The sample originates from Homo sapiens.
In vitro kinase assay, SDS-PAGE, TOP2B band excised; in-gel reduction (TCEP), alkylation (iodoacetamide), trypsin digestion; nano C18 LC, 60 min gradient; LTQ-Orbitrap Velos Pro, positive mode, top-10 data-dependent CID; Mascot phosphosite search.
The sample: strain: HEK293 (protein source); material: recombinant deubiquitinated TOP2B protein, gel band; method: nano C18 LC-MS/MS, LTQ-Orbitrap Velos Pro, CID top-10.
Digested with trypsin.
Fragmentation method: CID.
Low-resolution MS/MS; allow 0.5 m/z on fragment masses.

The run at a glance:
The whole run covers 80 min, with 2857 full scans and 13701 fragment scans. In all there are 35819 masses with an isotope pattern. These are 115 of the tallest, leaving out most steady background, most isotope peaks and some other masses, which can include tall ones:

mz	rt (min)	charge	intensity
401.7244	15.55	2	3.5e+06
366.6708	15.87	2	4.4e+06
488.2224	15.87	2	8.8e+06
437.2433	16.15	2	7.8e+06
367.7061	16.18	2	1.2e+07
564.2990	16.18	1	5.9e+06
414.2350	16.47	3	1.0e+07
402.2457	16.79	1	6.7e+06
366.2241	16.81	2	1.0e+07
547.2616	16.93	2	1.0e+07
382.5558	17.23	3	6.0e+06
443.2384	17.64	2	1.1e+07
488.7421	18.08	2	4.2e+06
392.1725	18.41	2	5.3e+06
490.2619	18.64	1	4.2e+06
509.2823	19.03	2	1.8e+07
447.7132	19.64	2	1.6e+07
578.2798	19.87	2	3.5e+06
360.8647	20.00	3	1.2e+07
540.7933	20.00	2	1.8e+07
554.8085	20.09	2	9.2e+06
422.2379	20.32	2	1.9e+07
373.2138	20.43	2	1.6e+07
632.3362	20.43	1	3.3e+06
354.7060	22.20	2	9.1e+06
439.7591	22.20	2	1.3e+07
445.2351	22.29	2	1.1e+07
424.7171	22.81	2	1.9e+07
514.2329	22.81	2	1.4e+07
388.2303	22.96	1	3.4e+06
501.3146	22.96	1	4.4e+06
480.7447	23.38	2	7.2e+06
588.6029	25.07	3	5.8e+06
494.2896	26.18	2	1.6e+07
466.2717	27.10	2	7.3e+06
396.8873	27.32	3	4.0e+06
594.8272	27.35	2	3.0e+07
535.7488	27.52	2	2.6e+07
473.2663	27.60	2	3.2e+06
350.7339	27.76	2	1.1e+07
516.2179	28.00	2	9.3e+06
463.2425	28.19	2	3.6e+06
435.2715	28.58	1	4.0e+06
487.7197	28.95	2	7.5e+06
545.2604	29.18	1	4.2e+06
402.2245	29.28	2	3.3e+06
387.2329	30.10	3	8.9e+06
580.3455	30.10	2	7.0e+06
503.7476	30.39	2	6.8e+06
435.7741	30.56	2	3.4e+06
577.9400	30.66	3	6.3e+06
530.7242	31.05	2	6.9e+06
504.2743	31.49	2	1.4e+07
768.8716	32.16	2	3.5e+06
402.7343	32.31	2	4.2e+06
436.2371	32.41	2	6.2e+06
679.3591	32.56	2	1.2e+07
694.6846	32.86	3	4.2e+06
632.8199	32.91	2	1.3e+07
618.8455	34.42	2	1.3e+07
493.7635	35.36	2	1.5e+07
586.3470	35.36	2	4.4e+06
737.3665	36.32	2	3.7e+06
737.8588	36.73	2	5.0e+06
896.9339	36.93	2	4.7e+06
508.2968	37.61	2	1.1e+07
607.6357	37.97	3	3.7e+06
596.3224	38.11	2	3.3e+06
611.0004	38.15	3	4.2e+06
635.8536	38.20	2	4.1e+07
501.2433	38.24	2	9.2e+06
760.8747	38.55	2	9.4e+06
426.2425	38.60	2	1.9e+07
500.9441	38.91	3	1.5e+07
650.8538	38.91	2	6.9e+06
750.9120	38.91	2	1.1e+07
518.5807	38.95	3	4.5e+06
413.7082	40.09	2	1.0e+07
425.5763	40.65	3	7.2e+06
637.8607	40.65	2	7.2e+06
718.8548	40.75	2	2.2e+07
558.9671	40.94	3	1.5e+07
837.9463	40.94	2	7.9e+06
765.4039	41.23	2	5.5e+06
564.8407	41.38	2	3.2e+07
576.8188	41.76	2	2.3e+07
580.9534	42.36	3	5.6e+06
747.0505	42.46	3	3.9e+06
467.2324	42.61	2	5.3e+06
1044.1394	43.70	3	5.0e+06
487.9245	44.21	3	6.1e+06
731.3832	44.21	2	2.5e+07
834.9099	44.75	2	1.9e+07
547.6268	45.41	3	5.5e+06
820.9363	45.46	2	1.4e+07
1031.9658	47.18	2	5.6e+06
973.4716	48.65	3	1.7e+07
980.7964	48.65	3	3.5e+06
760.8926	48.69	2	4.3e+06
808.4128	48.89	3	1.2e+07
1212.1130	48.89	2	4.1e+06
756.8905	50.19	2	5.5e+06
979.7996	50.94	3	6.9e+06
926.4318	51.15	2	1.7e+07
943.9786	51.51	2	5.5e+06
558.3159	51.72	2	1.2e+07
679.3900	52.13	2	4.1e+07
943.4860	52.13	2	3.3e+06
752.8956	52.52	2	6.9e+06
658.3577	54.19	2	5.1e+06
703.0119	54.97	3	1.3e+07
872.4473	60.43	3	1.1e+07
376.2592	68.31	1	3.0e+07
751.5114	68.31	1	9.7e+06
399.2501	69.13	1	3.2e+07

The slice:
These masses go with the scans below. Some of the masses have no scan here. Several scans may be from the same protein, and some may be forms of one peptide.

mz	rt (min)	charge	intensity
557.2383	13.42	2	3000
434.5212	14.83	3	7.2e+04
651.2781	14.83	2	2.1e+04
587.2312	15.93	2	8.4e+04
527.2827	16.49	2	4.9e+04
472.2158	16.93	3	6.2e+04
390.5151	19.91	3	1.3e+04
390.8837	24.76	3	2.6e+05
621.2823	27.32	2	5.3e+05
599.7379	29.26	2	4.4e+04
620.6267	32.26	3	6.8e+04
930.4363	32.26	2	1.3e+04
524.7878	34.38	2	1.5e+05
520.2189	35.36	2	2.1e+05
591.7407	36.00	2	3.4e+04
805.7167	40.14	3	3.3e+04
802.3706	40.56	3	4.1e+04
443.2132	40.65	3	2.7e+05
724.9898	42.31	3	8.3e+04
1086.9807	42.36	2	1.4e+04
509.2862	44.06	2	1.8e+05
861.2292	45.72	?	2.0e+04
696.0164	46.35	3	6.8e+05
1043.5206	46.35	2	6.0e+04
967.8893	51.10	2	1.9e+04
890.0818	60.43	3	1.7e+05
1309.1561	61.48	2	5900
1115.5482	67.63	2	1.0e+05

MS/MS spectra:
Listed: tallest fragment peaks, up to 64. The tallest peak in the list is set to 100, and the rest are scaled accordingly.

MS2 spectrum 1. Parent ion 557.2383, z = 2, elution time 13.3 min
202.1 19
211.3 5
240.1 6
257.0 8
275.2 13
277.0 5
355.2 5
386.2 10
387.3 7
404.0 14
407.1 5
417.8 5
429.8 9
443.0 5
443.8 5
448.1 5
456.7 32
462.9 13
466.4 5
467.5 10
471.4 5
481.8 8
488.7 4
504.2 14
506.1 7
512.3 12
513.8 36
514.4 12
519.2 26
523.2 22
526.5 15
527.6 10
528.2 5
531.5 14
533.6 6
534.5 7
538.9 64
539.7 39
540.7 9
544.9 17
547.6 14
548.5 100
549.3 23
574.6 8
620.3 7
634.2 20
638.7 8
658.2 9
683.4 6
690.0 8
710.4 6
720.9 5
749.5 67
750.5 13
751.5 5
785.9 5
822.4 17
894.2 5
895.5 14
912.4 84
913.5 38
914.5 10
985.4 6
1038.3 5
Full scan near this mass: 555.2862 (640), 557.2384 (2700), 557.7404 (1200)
Candidates:
  SNYDDDEKK, 0.99
Protein: DNA topoisomerase 2-beta (TOP2B, Q02880) (or a close relative)
Identified fragments:
- 202.1: b2
- 275.2: y2
- 386.2: y3-H2O
- 456.7: y7²⁺
- 513.8: y8²⁺
- 519.2: y4
- 548.5: p-H2O²⁺
- 634.2: y5
- 749.5: y6
- 750.5: y6 iso1
- 912.4: y7
- 913.5: y7 iso1

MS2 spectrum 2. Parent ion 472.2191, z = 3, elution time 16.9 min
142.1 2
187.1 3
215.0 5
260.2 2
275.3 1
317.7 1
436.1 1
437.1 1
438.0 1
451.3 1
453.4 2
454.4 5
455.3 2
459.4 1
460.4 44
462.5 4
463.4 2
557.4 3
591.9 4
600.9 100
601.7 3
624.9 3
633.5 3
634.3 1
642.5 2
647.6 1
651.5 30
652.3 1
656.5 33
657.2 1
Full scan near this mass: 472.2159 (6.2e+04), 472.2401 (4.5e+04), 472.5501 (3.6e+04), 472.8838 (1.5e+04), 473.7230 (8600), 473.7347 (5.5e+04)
Candidates:
  LTSSNYDDDEKK, 0.99
Protein: DNA topoisomerase 2-beta (TOP2B, Q02880) (or a close relative)
Identified fragments:
- 187.1: a2
- 215.0: b2
- 260.2: y4²⁺
- 557.4: y9²⁺
- 591.9: y10-H2O²⁺
- 600.9: y10²⁺
- 651.5: y11²⁺

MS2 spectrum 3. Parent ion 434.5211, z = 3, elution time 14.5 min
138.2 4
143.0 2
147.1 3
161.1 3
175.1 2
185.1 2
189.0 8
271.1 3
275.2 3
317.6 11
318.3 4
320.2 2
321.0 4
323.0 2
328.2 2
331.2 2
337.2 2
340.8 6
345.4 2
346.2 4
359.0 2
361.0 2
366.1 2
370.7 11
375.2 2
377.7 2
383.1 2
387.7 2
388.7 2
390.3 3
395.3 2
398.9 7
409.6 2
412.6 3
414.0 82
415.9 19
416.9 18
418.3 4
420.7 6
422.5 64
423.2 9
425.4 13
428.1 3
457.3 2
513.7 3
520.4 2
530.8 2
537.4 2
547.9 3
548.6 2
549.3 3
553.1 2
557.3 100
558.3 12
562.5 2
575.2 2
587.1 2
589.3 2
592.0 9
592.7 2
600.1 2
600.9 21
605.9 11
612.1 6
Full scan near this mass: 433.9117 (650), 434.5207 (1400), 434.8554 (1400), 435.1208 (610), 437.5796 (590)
Candidates:
  TSSNYDDDEKK, 0.99
Protein: DNA topoisomerase 2-beta (TOP2B, Q02880) (or a close relative)
Identified fragments:
- 147.1: y1
- 161.1: a2
- 189.0: b2
- 275.2: y2
- 317.6: y5²⁺
- 390.3: b4
- 557.3: y9²⁺
- 592.0: y10-H2O²⁺
- 600.9: y10²⁺

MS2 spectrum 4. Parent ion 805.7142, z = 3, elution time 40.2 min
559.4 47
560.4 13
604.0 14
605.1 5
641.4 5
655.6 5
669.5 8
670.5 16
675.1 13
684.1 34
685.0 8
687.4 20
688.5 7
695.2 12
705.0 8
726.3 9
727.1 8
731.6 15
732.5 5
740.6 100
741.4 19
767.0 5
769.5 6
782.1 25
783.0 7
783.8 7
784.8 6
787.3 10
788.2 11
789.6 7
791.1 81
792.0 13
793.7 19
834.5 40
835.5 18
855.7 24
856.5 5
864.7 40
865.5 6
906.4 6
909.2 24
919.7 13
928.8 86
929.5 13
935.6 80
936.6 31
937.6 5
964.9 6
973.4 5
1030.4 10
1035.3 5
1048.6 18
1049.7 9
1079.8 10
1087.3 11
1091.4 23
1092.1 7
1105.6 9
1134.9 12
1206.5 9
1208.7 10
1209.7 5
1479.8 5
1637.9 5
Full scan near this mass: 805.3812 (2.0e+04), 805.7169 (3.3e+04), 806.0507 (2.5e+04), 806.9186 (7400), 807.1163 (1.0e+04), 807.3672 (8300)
Candidates:
  IKHFDGEDYTC[Carbamidomethyl]ITFQPDLSK via the M+1 peak, 0.80
Protein: DNA topoisomerase 2-beta (TOP2B, Q02880), if the peptide is right
Identified fragments:
- 559.4: y5
- 560.4: y5 iso1
- 604.0: b10²⁺
- 641.4: b5
- 655.6: y11²⁺
- 669.5: y6-H2O
- 670.5: y6-NH3 or a6
- 675.1: b11-H2O²⁺
- 684.1: b11²⁺
- 687.4: y6
- 688.5: y6 iso1
- 731.6: b12-H2O²⁺
- 740.6: b12²⁺
- 782.1: b13-H2O²⁺
- 791.1: b13²⁺
- 834.5: y7
- 835.5: y7 iso1
- 864.7: b14²⁺
- 928.8: b15²⁺
- 935.6: y8
- 936.6: y8 iso1
- 1048.6: y9
- 1049.7: y9 iso1
- 1087.3: y18²⁺
- 1091.4: b18²⁺
- 1105.6: b9
- 1134.9: b19²⁺
- 1206.5: b10
- 1208.7: y10
- 1209.7: y10 iso1
- 1479.8: b12

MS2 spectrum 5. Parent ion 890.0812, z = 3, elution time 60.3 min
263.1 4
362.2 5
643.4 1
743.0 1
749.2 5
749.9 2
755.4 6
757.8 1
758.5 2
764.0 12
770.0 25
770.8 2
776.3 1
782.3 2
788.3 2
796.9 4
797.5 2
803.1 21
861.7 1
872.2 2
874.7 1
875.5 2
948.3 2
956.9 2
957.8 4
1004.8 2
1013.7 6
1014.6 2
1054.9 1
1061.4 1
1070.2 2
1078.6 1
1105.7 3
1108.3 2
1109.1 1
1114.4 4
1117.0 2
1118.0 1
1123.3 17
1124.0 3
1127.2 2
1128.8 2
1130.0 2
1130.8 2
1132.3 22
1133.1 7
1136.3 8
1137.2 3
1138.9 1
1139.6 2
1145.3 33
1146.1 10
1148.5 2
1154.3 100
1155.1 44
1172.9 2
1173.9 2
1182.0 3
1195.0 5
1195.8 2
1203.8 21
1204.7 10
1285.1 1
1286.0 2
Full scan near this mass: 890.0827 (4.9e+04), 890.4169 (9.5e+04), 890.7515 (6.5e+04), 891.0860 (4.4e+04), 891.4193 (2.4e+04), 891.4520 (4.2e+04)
Candidates: unknown

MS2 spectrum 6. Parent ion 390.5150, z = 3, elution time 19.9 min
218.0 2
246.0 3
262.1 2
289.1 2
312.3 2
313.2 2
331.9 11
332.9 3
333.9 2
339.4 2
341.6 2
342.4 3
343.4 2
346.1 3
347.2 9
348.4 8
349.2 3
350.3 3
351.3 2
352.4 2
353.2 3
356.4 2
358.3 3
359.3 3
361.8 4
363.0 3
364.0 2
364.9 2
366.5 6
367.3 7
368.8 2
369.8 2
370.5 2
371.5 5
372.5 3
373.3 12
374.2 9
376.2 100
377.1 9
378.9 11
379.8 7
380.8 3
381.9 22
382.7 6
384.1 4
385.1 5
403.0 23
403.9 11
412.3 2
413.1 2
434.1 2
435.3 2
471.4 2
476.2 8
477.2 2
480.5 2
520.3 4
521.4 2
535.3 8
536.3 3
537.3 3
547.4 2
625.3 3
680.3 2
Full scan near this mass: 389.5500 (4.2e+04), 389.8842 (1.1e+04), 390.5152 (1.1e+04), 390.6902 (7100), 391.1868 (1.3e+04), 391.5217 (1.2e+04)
Candidates:
  NNM[Oxidation]MKTSEAK, 0.70
  NNMM[Oxidation]KTSEAK, 0.25
The doubt is over which residue is modified.
Protein: DNA topoisomerase 2-beta (TOP2B, Q02880)
Identified fragments for the first candidate:
- 347.2: y3
- 376.2: b3
- 377.1: b3 iso1
- 535.3: y5
- 536.3: y5 iso1

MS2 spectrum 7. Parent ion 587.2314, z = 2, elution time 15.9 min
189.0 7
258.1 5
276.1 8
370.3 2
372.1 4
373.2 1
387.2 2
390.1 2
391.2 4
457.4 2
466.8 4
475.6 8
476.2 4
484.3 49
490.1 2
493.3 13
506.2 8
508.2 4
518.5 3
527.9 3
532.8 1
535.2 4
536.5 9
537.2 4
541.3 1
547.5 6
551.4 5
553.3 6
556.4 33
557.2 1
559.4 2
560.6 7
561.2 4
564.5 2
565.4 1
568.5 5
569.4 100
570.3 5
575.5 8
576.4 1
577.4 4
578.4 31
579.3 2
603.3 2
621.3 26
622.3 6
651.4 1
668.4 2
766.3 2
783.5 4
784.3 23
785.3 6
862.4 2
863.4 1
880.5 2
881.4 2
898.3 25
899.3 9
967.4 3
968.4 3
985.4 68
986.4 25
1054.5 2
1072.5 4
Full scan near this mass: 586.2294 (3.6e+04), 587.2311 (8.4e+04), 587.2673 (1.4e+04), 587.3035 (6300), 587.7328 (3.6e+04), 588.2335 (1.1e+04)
Against scan 3, the neutral mass is about 128.09 Da lighter. Shared peaks include scan 3's b2 and b4. Moved by the same mass, divided by the ion's charge: scan 3's y9²⁺ to 493.3 (y8²⁺ here).
Candidates:
  TSSNYDDDEK, 0.99
Protein: DNA topoisomerase 2-beta (TOP2B, Q02880) (or a close relative)
Identified fragments:
- 189.0: b2
- 372.1: b4-H2O
- 390.1: b4
- 391.2: y3
- 484.3: y8-H2O²⁺
- 493.3: y8²⁺
- 506.2: y4
- 535.2: b5-H2O
- 553.3: b5
- 578.4: p-H2O²⁺
- 603.3: y5-H2O
- 621.3: y5
- 622.3: y5 iso1
- 784.3: y6
- 785.3: y6 iso1
- 898.3: y7 or b8
- 967.4: y8-H2O
- 968.4: y8-NH3
- 985.4: y8
- 986.4: y8 iso1
- 1054.5: y9-H2O
- 1072.5: y9

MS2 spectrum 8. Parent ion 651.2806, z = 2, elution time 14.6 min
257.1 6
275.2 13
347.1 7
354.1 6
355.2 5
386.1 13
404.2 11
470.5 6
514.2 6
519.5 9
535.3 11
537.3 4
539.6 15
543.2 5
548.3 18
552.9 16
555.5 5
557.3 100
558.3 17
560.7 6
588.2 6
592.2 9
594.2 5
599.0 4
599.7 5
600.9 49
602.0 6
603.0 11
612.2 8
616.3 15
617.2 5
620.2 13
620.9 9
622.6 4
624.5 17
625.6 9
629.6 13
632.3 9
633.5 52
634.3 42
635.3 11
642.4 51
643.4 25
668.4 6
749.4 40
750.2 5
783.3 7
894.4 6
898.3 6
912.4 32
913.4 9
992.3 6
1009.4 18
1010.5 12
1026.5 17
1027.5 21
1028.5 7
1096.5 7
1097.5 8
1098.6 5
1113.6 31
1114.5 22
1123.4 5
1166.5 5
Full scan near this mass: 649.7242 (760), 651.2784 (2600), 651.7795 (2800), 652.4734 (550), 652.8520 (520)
The same neutral mass as scan 3, in a different charge state and at about the same time. The peaks in common include that scan's y2, y9²⁺ and y10²⁺.
Candidates:
  TSSNYDDDEKK, 0.99
Protein: DNA topoisomerase 2-beta (TOP2B, Q02880) (or a close relative)
Identified fragments:
- 275.2: y2
- 404.2: y3
- 519.5: y4
- 535.3: b5-H2O
- 557.3: y9²⁺
- 600.9: y10²⁺
- 616.3: y5-H2O
- 634.3: y5
- 635.3: y5 iso1
- 642.4: p-H2O²⁺
- 668.4: b6
- 749.4: y6
- 750.2: y6 iso1
- 783.3: b7
- 894.4: y7-H2O
- 898.3: b8
- 912.4: y7
- 913.4: y7 iso1
- 1009.4: b9-H2O or y8-NH3
- 1026.5: y8
- 1027.5: b9
- 1028.5: b9 iso1
- 1096.5: y9-NH3
- 1113.6: y9
- 1114.5: y9 iso1

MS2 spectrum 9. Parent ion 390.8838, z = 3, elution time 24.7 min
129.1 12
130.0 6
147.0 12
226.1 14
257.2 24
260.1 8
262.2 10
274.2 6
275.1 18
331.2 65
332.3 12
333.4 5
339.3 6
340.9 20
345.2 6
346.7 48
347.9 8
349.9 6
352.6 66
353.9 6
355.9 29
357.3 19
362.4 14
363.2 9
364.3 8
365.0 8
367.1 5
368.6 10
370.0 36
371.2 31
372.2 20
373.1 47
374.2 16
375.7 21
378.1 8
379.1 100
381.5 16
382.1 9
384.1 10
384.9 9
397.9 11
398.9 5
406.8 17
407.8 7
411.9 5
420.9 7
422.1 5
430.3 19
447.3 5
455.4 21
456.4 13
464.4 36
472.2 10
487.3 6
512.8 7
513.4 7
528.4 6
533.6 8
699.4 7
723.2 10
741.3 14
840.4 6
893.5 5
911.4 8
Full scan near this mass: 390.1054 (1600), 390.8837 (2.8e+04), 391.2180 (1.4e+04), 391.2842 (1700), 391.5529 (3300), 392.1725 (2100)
Candidates:
  DKLDET[Dehydrated]GVALK, 0.50
  DKLDE[Dehydrated]TGVALK, 0.30
The doubt is over which residue is modified.
Protein: DNA topoisomerase 2-beta (TOP2B, Q02880)
Identified fragments for the first candidate:
- 129.1: y1-H2O
- 147.0: y1
- 226.1: b2-H2O
- 260.1: y2
- 331.2: y3
- 339.3: b3-H2O
- 352.6: y10³⁺
- 357.3: b3
- 362.4: b7-H2O²⁺
- 420.9: b8²⁺
- 430.3: y4
- 447.3: b9-H2O²⁺
- 464.4: y9²⁺
- 472.2: b4
- 487.3: y5
- 512.8: b10²⁺
- 528.4: y10²⁺
- 699.4: y7
- 741.3: b7
- 840.4: b8
- 893.5: b9-H2O
- 911.4: b9

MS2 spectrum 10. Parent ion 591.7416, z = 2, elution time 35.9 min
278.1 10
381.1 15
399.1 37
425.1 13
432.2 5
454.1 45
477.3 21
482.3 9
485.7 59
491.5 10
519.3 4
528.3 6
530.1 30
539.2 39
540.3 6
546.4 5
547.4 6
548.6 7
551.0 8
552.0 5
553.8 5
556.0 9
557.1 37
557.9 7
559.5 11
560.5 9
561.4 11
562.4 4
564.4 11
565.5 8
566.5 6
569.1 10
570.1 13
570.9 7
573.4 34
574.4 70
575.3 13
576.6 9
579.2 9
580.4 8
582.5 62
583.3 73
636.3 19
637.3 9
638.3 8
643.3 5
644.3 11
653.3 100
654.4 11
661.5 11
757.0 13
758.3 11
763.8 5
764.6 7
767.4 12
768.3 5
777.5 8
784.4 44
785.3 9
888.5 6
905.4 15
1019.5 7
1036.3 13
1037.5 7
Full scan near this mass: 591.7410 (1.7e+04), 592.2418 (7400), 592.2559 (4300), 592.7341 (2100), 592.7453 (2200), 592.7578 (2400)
Candidates:
  [Gln->pyro-Glu]-QTWMNNM[Oxidation]MK, 0.98
Protein: DNA topoisomerase 2-beta (TOP2B, Q02880)
Identified fragments:
- 278.1: y2
- 381.1: b3-H2O
- 399.1: b3
- 425.1: y3
- 485.7: y7²⁺
- 530.1: b4
- 539.2: y4
- 540.3: y4 iso1
- 582.5: p-H2O²⁺
- 644.3: b5
- 653.3: y5
- 654.4: y5 iso1
- 758.3: b6
- 784.4: y6
- 785.3: y6 iso1
- 905.4: b7
- 1019.5: b8-NH3
- 1036.3: b8
- 1037.5: b8 iso1

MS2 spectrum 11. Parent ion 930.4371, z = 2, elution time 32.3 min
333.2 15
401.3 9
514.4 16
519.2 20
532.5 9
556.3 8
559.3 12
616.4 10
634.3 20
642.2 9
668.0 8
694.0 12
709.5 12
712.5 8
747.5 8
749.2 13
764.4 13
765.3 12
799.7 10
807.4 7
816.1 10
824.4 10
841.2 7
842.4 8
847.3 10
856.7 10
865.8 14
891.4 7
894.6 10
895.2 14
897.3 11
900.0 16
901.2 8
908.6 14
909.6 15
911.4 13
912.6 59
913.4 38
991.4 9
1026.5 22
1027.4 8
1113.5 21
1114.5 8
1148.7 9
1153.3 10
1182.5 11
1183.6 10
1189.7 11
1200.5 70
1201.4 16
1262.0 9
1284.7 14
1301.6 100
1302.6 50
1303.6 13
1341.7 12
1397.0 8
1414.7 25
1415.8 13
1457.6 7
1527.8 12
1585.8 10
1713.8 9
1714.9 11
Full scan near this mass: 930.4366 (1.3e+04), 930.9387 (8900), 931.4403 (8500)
Relative to scan 8, the neutral mass is about 558.31 Da heavier. The peaks in common include scan 8's y4, y5, y6, y7, y8 and y9. Moved by the same mass: that scan's b7 to 1341.7 (b12 here), b9 to 1585.8 (b14 here).
Candidates:
  FGQLLTSSNYDDDEKK, 0.99
Protein: DNA topoisomerase 2-beta (TOP2B, Q02880) (or a close relative)
Identified fragments:
- 333.2: b3
- 519.2: y4
- 559.3: b5
- 616.4: y5-H2O
- 634.3: y5
- 642.2: y11-H2O²⁺ or b6-H2O
- 747.5: b7
- 749.2: y6
- 764.4: y13²⁺
- 912.6: y7
- 1026.5: y8
- 1027.4: y8 iso1
- 1113.5: y9
- 1114.5: y9 iso1
- 1182.5: y10-H2O
- 1183.6: y10-H2O iso1
- 1200.5: y10
- 1201.4: y10 iso1
- 1301.6: y11
- 1302.6: y11 iso1
- 1341.7: b12
- 1414.7: y12
- 1415.8: y12 iso1
- 1527.8: y13
- 1585.8: b14
- 1713.8: b15
- 1714.9: b15 iso1

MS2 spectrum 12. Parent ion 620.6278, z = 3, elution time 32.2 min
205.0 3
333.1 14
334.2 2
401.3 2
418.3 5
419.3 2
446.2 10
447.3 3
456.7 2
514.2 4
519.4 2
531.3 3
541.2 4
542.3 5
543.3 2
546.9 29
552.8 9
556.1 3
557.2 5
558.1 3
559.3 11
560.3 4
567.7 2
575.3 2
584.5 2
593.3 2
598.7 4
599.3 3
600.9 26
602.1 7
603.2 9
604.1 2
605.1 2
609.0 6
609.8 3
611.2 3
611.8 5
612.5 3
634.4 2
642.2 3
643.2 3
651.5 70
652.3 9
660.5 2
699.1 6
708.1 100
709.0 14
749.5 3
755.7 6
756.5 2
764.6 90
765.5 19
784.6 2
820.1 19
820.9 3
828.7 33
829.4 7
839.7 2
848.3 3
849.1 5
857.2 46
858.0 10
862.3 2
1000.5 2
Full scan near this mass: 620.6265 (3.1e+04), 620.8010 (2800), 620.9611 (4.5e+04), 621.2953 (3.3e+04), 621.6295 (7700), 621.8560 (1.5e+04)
The same neutral mass as scan 11, in a different charge state and at about the same time. Shared peaks include that scan's b3, b5, y6 and y13²⁺.
Candidates:
  FGQLLTSSNYDDDEKK, 0.99
Protein: DNA topoisomerase 2-beta (TOP2B, Q02880) (or a close relative)
Identified fragments:
- 205.0: b2
- 333.1: b3
- 446.2: b4
- 447.3: b4 iso1
- 541.2: b5-H2O
- 542.3: b5-NH3
- 543.3: b5-NH3 iso1
- 552.8: y14³⁺
- 557.2: y9²⁺
- 559.3: b5
- 560.3: b5 iso1
- 600.9: y10²⁺
- 651.5: y11²⁺
- 708.1: y12²⁺
- 749.5: y6
- 764.6: y13²⁺
- 828.7: y14²⁺
- 857.2: y15²⁺

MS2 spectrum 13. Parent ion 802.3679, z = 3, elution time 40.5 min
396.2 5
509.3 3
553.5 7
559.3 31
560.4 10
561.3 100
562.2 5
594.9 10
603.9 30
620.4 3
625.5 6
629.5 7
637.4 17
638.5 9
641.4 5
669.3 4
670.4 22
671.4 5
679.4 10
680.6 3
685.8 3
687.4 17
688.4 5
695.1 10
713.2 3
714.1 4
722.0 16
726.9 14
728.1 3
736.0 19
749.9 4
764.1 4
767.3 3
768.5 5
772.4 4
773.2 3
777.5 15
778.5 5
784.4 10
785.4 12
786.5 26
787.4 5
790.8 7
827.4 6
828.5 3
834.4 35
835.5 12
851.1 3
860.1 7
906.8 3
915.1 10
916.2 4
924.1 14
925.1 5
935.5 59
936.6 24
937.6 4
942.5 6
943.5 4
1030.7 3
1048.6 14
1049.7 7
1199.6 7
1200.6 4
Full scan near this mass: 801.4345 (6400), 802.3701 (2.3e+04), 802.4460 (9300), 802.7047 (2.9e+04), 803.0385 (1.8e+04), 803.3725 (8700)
Candidates:
  IKHFDGEDYTC[Trioxidation]ITFQPDLSK, 0.90
Protein: DNA topoisomerase 2-beta (TOP2B, Q02880)
Identified fragments:
- 509.3: b4-NH3
- 559.3: y5
- 560.4: y5 iso1
- 594.9: b10-H2O²⁺
- 603.9: b10²⁺
- 641.4: b5
- 679.4: b11²⁺
- 687.4: y6
- 688.4: y6 iso1
- 722.0: y18³⁺
- 726.9: b12-H2O²⁺
- 736.0: b12²⁺
- 777.5: b13-H2O²⁺
- 786.5: b13²⁺
- 827.4: b7
- 828.5: b7 iso1
- 834.4: y7
- 835.5: y7 iso1
- 915.1: b15-H2O²⁺
- 924.1: b15²⁺
- 935.5: y8
- 936.6: y8 iso1
- 942.5: b8
- 943.5: b8 iso1
- 1048.6: y9
- 1049.7: y9 iso1
- 1199.6: y10
- 1200.6: y10 iso1

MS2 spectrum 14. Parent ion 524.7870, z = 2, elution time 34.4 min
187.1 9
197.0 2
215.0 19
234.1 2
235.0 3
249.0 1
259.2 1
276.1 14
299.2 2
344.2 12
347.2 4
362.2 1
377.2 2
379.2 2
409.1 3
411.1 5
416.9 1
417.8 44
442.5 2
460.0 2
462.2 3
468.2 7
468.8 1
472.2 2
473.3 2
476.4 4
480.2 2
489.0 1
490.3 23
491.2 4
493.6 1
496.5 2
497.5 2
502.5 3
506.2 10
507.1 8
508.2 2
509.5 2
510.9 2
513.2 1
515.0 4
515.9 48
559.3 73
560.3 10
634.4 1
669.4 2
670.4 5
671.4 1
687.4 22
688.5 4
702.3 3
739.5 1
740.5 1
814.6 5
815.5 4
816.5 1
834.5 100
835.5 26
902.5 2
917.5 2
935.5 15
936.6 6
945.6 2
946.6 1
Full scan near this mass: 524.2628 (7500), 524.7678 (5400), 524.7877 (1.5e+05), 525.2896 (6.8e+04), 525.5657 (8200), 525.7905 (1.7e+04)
Against scan 13, the neutral mass is about 1356.52 Da lighter. The peaks in common include scan 13's y5, y6, y7 and y8.
Candidates:
  ITFQPDLSK, 0.99
Protein: DNA topoisomerase 2-beta (TOP2B, Q02880) (or a close relative)
Identified fragments:
- 187.1: a2
- 215.0: b2
- 344.2: b3-H2O or y6²⁺
- 347.2: y3
- 417.8: y7²⁺
- 472.2: b4-H2O
- 490.3: b4
- 491.2: b4 iso1
- 515.9: p-H2O²⁺
- 559.3: y5
- 560.3: y5 iso1
- 670.4: y6-NH3
- 671.4: y6-NH3 iso1
- 687.4: y6
- 688.5: y6 iso1
- 702.3: b6
- 834.5: y7
- 835.5: y7 iso1
- 902.5: b8
- 935.5: y8
- 936.6: y8 iso1

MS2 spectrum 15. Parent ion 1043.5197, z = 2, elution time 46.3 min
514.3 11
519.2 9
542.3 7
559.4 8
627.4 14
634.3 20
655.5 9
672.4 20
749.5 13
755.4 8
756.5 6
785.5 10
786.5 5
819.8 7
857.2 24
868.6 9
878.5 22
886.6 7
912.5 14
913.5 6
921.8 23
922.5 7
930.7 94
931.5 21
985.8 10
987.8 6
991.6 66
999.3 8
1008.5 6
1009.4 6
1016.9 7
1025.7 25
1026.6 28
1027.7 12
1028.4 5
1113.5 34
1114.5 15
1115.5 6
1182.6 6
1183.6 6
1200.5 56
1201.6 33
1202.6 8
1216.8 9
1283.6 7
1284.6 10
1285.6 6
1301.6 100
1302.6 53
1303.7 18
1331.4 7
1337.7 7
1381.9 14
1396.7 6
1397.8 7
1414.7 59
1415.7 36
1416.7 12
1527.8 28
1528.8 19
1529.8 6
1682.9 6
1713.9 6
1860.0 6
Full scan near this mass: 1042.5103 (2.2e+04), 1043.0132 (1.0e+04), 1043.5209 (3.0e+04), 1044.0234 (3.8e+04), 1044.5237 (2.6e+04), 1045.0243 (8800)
Compared with scan 12, this peptide measures about 226.16 Da heavier. The peaks in common include that scan's y6 and y15²⁺. Moved by the same mass: scan 12's b3 to 559.4 (b5 here), b4 to 672.4 (b6 here), b5 to 785.5 (b7 here).
Candidates:
  LIFGQLLTSSNYDDDEKK, 0.99
Protein: DNA topoisomerase 2-beta (TOP2B, Q02880) (or a close relative)
Identified fragments:
- 519.2: y4
- 542.3: b5-NH3
- 559.4: b5
- 634.3: y5
- 655.5: b6-NH3
- 672.4: b6
- 749.5: y6
- 755.4: y13-H2O²⁺
- 785.5: b7
- 786.5: b7 iso1
- 857.2: y15²⁺
- 868.6: b8-H2O
- 886.6: b8
- 912.5: y7
- 913.5: y7 iso1
- 930.7: y16²⁺
- 1008.5: y8-H2O
- 1026.6: y8
- 1027.7: y8 iso1
- 1113.5: y9
- 1114.5: y9 iso1
- 1182.6: y10-H2O
- 1183.6: y10-NH3
- 1200.5: y10
- 1201.6: y10 iso1
- 1283.6: y11-H2O
- 1284.6: y11-NH3
- 1285.6: y11-NH3 iso1
- 1301.6: y11
- 1302.6: y11 iso1
- 1337.7: b12
- 1396.7: y12-H2O
- 1397.8: y12-NH3
- 1414.7: y12
- 1415.7: y12 iso1
- 1527.8: y13
- 1528.8: y13 iso1
- 1682.9: b15
- 1860.0: y16

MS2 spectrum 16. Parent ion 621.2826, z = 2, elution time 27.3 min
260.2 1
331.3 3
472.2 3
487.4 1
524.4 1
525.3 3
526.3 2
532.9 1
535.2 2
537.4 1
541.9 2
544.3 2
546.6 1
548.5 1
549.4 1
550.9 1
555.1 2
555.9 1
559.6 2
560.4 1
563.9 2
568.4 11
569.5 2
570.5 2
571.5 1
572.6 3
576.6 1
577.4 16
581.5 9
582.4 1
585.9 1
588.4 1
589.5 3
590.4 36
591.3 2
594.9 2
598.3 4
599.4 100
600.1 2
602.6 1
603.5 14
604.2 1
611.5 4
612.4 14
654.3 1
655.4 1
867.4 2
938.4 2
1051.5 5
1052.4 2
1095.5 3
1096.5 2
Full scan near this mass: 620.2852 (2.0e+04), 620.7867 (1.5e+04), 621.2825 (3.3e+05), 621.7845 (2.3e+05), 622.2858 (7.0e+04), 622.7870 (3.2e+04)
Candidates:
  DKLDETGVALK, carrying an iron(III) ion in place of three protons (+52.911 Da) at an undetermined site, 0.40
Protein: DNA topoisomerase 2-beta (TOP2B, Q02880), if the peptide is right
Identified fragments:
- 331.3: y3
- 472.2: b4
- 563.9: y10²⁺
- 612.4: p-H2O²⁺
- 867.4: y8-H2O
- 1095.5: b10
- 1096.5: b10 iso1

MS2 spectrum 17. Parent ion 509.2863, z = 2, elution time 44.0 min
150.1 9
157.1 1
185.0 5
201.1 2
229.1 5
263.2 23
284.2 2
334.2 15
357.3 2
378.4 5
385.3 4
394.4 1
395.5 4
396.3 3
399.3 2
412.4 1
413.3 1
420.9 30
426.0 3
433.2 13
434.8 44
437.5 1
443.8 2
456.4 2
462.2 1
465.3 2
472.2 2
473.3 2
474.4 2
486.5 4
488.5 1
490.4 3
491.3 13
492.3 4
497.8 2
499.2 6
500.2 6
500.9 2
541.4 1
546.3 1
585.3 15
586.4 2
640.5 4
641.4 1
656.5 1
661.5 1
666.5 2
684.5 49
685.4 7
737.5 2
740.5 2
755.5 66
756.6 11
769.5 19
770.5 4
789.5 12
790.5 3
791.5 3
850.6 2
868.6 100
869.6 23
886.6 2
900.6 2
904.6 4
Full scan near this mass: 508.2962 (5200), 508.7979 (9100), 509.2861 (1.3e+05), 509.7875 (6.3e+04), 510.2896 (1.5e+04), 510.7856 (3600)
Candidates:
  LDKDIVALM, 0.99
Protein: DNA topoisomerase 2-beta (TOP2B, Q02880) (or a close relative)
Identified fragments:
- 150.1: y1
- 201.1: a2
- 229.1: b2
- 263.2: y2
- 334.2: y3
- 357.3: b3
- 433.2: y4
- 434.8: b8²⁺
- 472.2: b4
- 585.3: b5
- 586.4: b5 iso1
- 684.5: b6
- 685.4: b6 iso1
- 737.5: b7-H2O
- 755.5: b7
- 756.6: b7 iso1
- 789.5: y7
- 790.5: y7 iso1
- 868.6: b8
- 869.6: b8 iso1
- 886.6: y8-H2O
- 904.6: y8

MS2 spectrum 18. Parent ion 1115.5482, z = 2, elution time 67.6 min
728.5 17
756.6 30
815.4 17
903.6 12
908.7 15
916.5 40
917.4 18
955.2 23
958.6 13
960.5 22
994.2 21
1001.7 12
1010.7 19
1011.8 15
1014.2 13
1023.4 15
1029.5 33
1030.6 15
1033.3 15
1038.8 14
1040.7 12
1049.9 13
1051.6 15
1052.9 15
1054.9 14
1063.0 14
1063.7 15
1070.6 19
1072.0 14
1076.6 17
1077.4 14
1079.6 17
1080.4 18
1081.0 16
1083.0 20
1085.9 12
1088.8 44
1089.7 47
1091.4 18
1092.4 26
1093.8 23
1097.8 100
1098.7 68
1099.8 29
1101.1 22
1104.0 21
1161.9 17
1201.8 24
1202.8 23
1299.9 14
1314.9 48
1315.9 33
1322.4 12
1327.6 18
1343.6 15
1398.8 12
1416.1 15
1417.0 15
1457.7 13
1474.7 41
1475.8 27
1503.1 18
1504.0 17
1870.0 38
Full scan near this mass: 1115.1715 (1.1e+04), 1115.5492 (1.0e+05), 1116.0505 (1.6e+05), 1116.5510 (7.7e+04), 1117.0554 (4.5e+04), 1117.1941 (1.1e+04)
Candidates:
  VYVPALIFGQLLTSSNYDDD, 0.90
Protein: DNA topoisomerase 2-beta (TOP2B, Q02880)
Identified fragments:
- 756.6: b7
- 815.4: y7
- 903.6: b8
- 916.5: y8
- 917.4: y8 iso1
- 1029.5: y9
- 1030.6: y9 iso1
- 1070.6: b10-H2O
- 1088.8: b10
- 1201.8: b11
- 1314.9: b12
- 1315.9: b12 iso1
- 1327.6: y12
- 1474.7: y13
- 1475.8: y13 iso1
- 1503.1: b14
- 1504.0: b14 iso1

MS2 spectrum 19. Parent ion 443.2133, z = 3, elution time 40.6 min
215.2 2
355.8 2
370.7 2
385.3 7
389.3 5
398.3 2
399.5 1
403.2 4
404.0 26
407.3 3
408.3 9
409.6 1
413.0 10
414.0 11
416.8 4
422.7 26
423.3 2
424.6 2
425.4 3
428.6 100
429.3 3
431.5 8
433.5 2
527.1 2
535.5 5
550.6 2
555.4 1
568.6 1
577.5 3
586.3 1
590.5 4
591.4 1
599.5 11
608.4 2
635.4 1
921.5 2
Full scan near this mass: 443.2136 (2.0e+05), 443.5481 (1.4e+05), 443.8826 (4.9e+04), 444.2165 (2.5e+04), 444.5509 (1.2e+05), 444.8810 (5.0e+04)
Candidates:
  LDKDIVALMTR with an iron(III) ion in place of three protons (+52.911 Da); the site is not settled, 0.40
Protein: DNA topoisomerase 2-beta (TOP2B, Q02880), if the peptide is right
Identified fragments:
- 389.3: y3-H2O
- 407.3: y3
- 577.5: b10²⁺
- 921.5: b8

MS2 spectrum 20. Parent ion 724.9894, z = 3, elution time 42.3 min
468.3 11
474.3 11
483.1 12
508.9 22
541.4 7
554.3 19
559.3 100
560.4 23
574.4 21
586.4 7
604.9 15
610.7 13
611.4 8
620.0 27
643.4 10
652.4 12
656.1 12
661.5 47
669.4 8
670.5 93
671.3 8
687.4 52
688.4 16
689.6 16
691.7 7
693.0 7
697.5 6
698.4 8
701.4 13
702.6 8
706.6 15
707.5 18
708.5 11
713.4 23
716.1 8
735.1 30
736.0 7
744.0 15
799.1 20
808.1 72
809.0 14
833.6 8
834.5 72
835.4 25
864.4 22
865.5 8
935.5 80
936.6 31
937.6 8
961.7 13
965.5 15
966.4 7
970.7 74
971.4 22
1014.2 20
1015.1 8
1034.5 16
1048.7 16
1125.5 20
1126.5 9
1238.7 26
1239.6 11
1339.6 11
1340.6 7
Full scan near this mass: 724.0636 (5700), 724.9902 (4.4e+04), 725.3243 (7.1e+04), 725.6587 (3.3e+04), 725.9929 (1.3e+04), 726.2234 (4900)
Against scan 14, the neutral mass is about 1124.39 Da heavier. Recurring here: that scan's y5, y6, y7 and y8. Moved by the same mass: scan 14's b2 to 1339.6 (b11 here).
Candidates:
  HFDGEDYTC[Carbamidomethyl]ITFQPDLSK, 0.99
Protein: DNA topoisomerase 2-beta (TOP2B, Q02880)
Identified fragments:
- 468.3: y8²⁺
- 541.4: y5-H2O
- 554.3: b9-H2O²⁺
- 559.3: y5
- 560.4: y5 iso1
- 586.4: b5
- 604.9: y10²⁺
- 620.0: b10²⁺
- 661.5: b11-H2O²⁺
- 669.4: y6-H2O
- 670.5: b11²⁺
- 687.4: y6
- 688.4: y6 iso1
- 735.1: b12-H2O²⁺
- 744.0: b12²⁺
- 799.1: b13-H2O²⁺
- 808.1: b13²⁺
- 834.5: y7
- 835.4: y7 iso1
- 864.4: b7
- 865.5: b7 iso1
- 935.5: y8
- 936.6: y8 iso1
- 965.5: b8
- 966.4: b8 iso1
- 970.7: b16²⁺
- 1014.2: b17²⁺
- 1048.7: y9
- 1125.5: b9
- 1126.5: b9 iso1
- 1238.7: b10
- 1239.6: b10 iso1
- 1339.6: b11
- 1340.6: b11 iso1

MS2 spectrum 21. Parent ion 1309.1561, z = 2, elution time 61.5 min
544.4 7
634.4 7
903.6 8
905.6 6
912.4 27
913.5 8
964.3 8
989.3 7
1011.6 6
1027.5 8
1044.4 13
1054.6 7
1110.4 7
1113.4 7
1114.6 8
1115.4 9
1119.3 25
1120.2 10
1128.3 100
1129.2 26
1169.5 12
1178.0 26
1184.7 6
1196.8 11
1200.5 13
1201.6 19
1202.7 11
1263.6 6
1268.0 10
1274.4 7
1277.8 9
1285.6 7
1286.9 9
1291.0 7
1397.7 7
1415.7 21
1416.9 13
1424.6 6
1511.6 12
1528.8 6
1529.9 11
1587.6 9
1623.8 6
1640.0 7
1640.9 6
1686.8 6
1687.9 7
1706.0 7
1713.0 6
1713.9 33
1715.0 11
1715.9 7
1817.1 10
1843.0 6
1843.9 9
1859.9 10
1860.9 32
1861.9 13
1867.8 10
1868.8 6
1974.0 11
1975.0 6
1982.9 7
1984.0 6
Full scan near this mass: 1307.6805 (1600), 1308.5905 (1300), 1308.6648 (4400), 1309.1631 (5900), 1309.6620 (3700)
Relative to scan 1, the neutral mass is about 1503.84 Da heavier. Shared peaks include that scan's y5 and y7. Shifted by that mass: scan 1's b2 to 1706.0 (b16 here).
Candidates:
  VYVPALIFGQ[Deamidated]LLTSSN[Deamidated]YDDDEKK, 0.80
  VYVPALIFGQLLTSSN[Deamidated]YDDDEKK via the M+1 peak, 0.10
A deamidated peptide is hard to tell from a heavier isotope of the unmodified one.
Protein: DNA topoisomerase 2-beta (TOP2B, Q02880)
Identified fragments for the first candidate:
- 634.4: y5
- 903.6: b8
- 912.4: y7
- 913.5: y7 iso1
- 1027.5: y8
- 1044.4: y18²⁺
- 1114.6: y9
- 1128.3: y20²⁺
- 1201.6: y10
- 1285.6: y11-NH3
- 1397.7: y12-H2O
- 1415.7: y12
- 1416.9: b13
- 1528.8: y13
- 1687.9: b16-H2O
- 1706.0: b16
- 1843.9: y16-H2O
- 1861.9: y16

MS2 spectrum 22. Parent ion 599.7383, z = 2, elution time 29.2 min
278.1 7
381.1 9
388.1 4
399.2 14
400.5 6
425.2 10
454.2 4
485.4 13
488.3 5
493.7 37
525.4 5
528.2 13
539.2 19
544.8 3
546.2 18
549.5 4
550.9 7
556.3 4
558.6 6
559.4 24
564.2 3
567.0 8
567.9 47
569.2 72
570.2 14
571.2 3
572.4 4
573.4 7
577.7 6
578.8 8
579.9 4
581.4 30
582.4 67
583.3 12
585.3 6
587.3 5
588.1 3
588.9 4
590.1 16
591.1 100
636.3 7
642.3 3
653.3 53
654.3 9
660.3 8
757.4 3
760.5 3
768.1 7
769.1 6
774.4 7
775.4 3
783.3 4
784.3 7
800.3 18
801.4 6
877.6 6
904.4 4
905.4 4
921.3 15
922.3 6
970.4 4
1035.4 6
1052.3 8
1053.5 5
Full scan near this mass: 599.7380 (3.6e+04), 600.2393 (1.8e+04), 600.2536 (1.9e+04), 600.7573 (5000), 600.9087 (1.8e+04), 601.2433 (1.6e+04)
Relative to scan 10, the neutral mass is about 15.99 Da heavier. Recurring here: scan 10's b3, y2, y3, y4 and y5. Shifted by that mass: that scan's b4 to 546.2, b5 to 660.3, b6 to 774.4, b7 to 921.3, b8 to 1052.3.
Candidates:
  [Gln->pyro-Glu]-QTWM[Oxidation]NNM[Oxidation]MK, 0.95
Protein: DNA topoisomerase 2-beta (TOP2B, Q02880)
Identified fragments:
- 278.1: y2
- 381.1: b3-H2O
- 399.2: b3
- 425.2: y3
- 493.7: y7²⁺
- 528.2: b4-H2O
- 539.2: y4
- 546.2: b4
- 591.1: p-H2O²⁺
- 636.3: y5-NH3
- 642.3: b5-H2O
- 653.3: y5
- 654.3: y5 iso1
- 660.3: b5
- 774.4: b6
- 775.4: b6 iso1
- 783.3: y6-NH3
- 800.3: y6
- 801.4: y6 iso1
- 904.4: b7-NH3
- 921.3: b7
- 922.3: b7 iso1
- 1035.4: b8-NH3
- 1052.3: b8
- 1053.5: b8 iso1

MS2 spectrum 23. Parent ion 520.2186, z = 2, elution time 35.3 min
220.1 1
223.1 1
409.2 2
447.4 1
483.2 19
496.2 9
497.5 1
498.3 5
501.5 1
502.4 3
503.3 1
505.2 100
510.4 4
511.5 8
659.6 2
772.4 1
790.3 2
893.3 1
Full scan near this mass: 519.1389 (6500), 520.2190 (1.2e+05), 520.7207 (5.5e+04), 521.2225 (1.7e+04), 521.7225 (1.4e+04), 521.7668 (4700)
Candidates: no peptide assigned

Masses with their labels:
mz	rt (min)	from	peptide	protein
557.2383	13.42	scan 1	SNYDDDEKK	TOP2B (or a close relative)
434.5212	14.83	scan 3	TSSNYDDDEKK	TOP2B (or a close relative)
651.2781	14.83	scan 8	TSSNYDDDEKK	TOP2B (or a close relative)
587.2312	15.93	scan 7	TSSNYDDDEK	TOP2B (or a close relative)
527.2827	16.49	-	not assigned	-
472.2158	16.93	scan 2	LTSSNYDDDEKK	TOP2B (or a close relative)
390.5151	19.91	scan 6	NNM[Oxidation]MKTSEAK (site uncertain)	TOP2B
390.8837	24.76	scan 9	DKLDET[Dehydrated]GVALK (site uncertain)	TOP2B
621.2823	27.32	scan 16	DKLDETGVALK plus an iron(III) ion in place of three protons (+52.911 Da), site not determined (only a guess)	TOP2B, if the peptide is right
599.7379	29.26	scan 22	[Gln->pyro-Glu]-QTWM[Oxidation]NNM[Oxidation]MK	TOP2B
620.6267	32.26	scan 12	FGQLLTSSNYDDDEKK	TOP2B (or a close relative)
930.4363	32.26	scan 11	FGQLLTSSNYDDDEKK	TOP2B (or a close relative)
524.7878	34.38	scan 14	ITFQPDLSK	TOP2B (or a close relative)
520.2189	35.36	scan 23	not assigned	-
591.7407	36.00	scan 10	[Gln->pyro-Glu]-QTWMNNM[Oxidation]MK	TOP2B
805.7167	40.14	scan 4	IKHFDGEDYTC[Carbamidomethyl]ITFQPDLSK via the M+1 peak (uncertain)	TOP2B, if the peptide is right
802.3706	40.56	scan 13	IKHFDGEDYTC[Trioxidation]ITFQPDLSK	TOP2B
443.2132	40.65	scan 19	LDKDIVALMTR + an iron(III) ion in place of three protons (+52.911 Da) (site open) (only a guess)	TOP2B, if the peptide is right
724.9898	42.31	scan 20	HFDGEDYTC[Carbamidomethyl]ITFQPDLSK	TOP2B
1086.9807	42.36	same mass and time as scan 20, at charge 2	HFDGEDYTC[Carbamidomethyl]ITFQPDLSK	TOP2B
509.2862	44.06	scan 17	LDKDIVALM	TOP2B (or a close relative)
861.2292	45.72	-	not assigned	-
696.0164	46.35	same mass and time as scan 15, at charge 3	LIFGQLLTSSNYDDDEKK	TOP2B (or a close relative)
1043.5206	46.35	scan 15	LIFGQLLTSSNYDDDEKK	TOP2B (or a close relative)
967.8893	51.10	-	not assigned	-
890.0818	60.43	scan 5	not assigned	-
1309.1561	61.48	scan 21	VYVPALIFGQ[Deamidated]LLTSSN[Deamidated]YDDDEKK (uncertain)	TOP2B
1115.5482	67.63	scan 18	VYVPALIFGQLLTSSNYDDD	TOP2B

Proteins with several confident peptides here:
- Scans 1, 2, 3, 6, 7, 8, 9, 10, 11, 12, 13, 14, 15, 17, 18, 20, 21 and 22: 15 peptides of DNA topoisomerase 2-beta (TOP2B, Q02880). These scans cover residues 156-178, 213-246, 252-260 and 298-308 of its 1626 residues. 8 of the peptides could also come from a close relative. Scans 4, 16 and 19 may belong here too.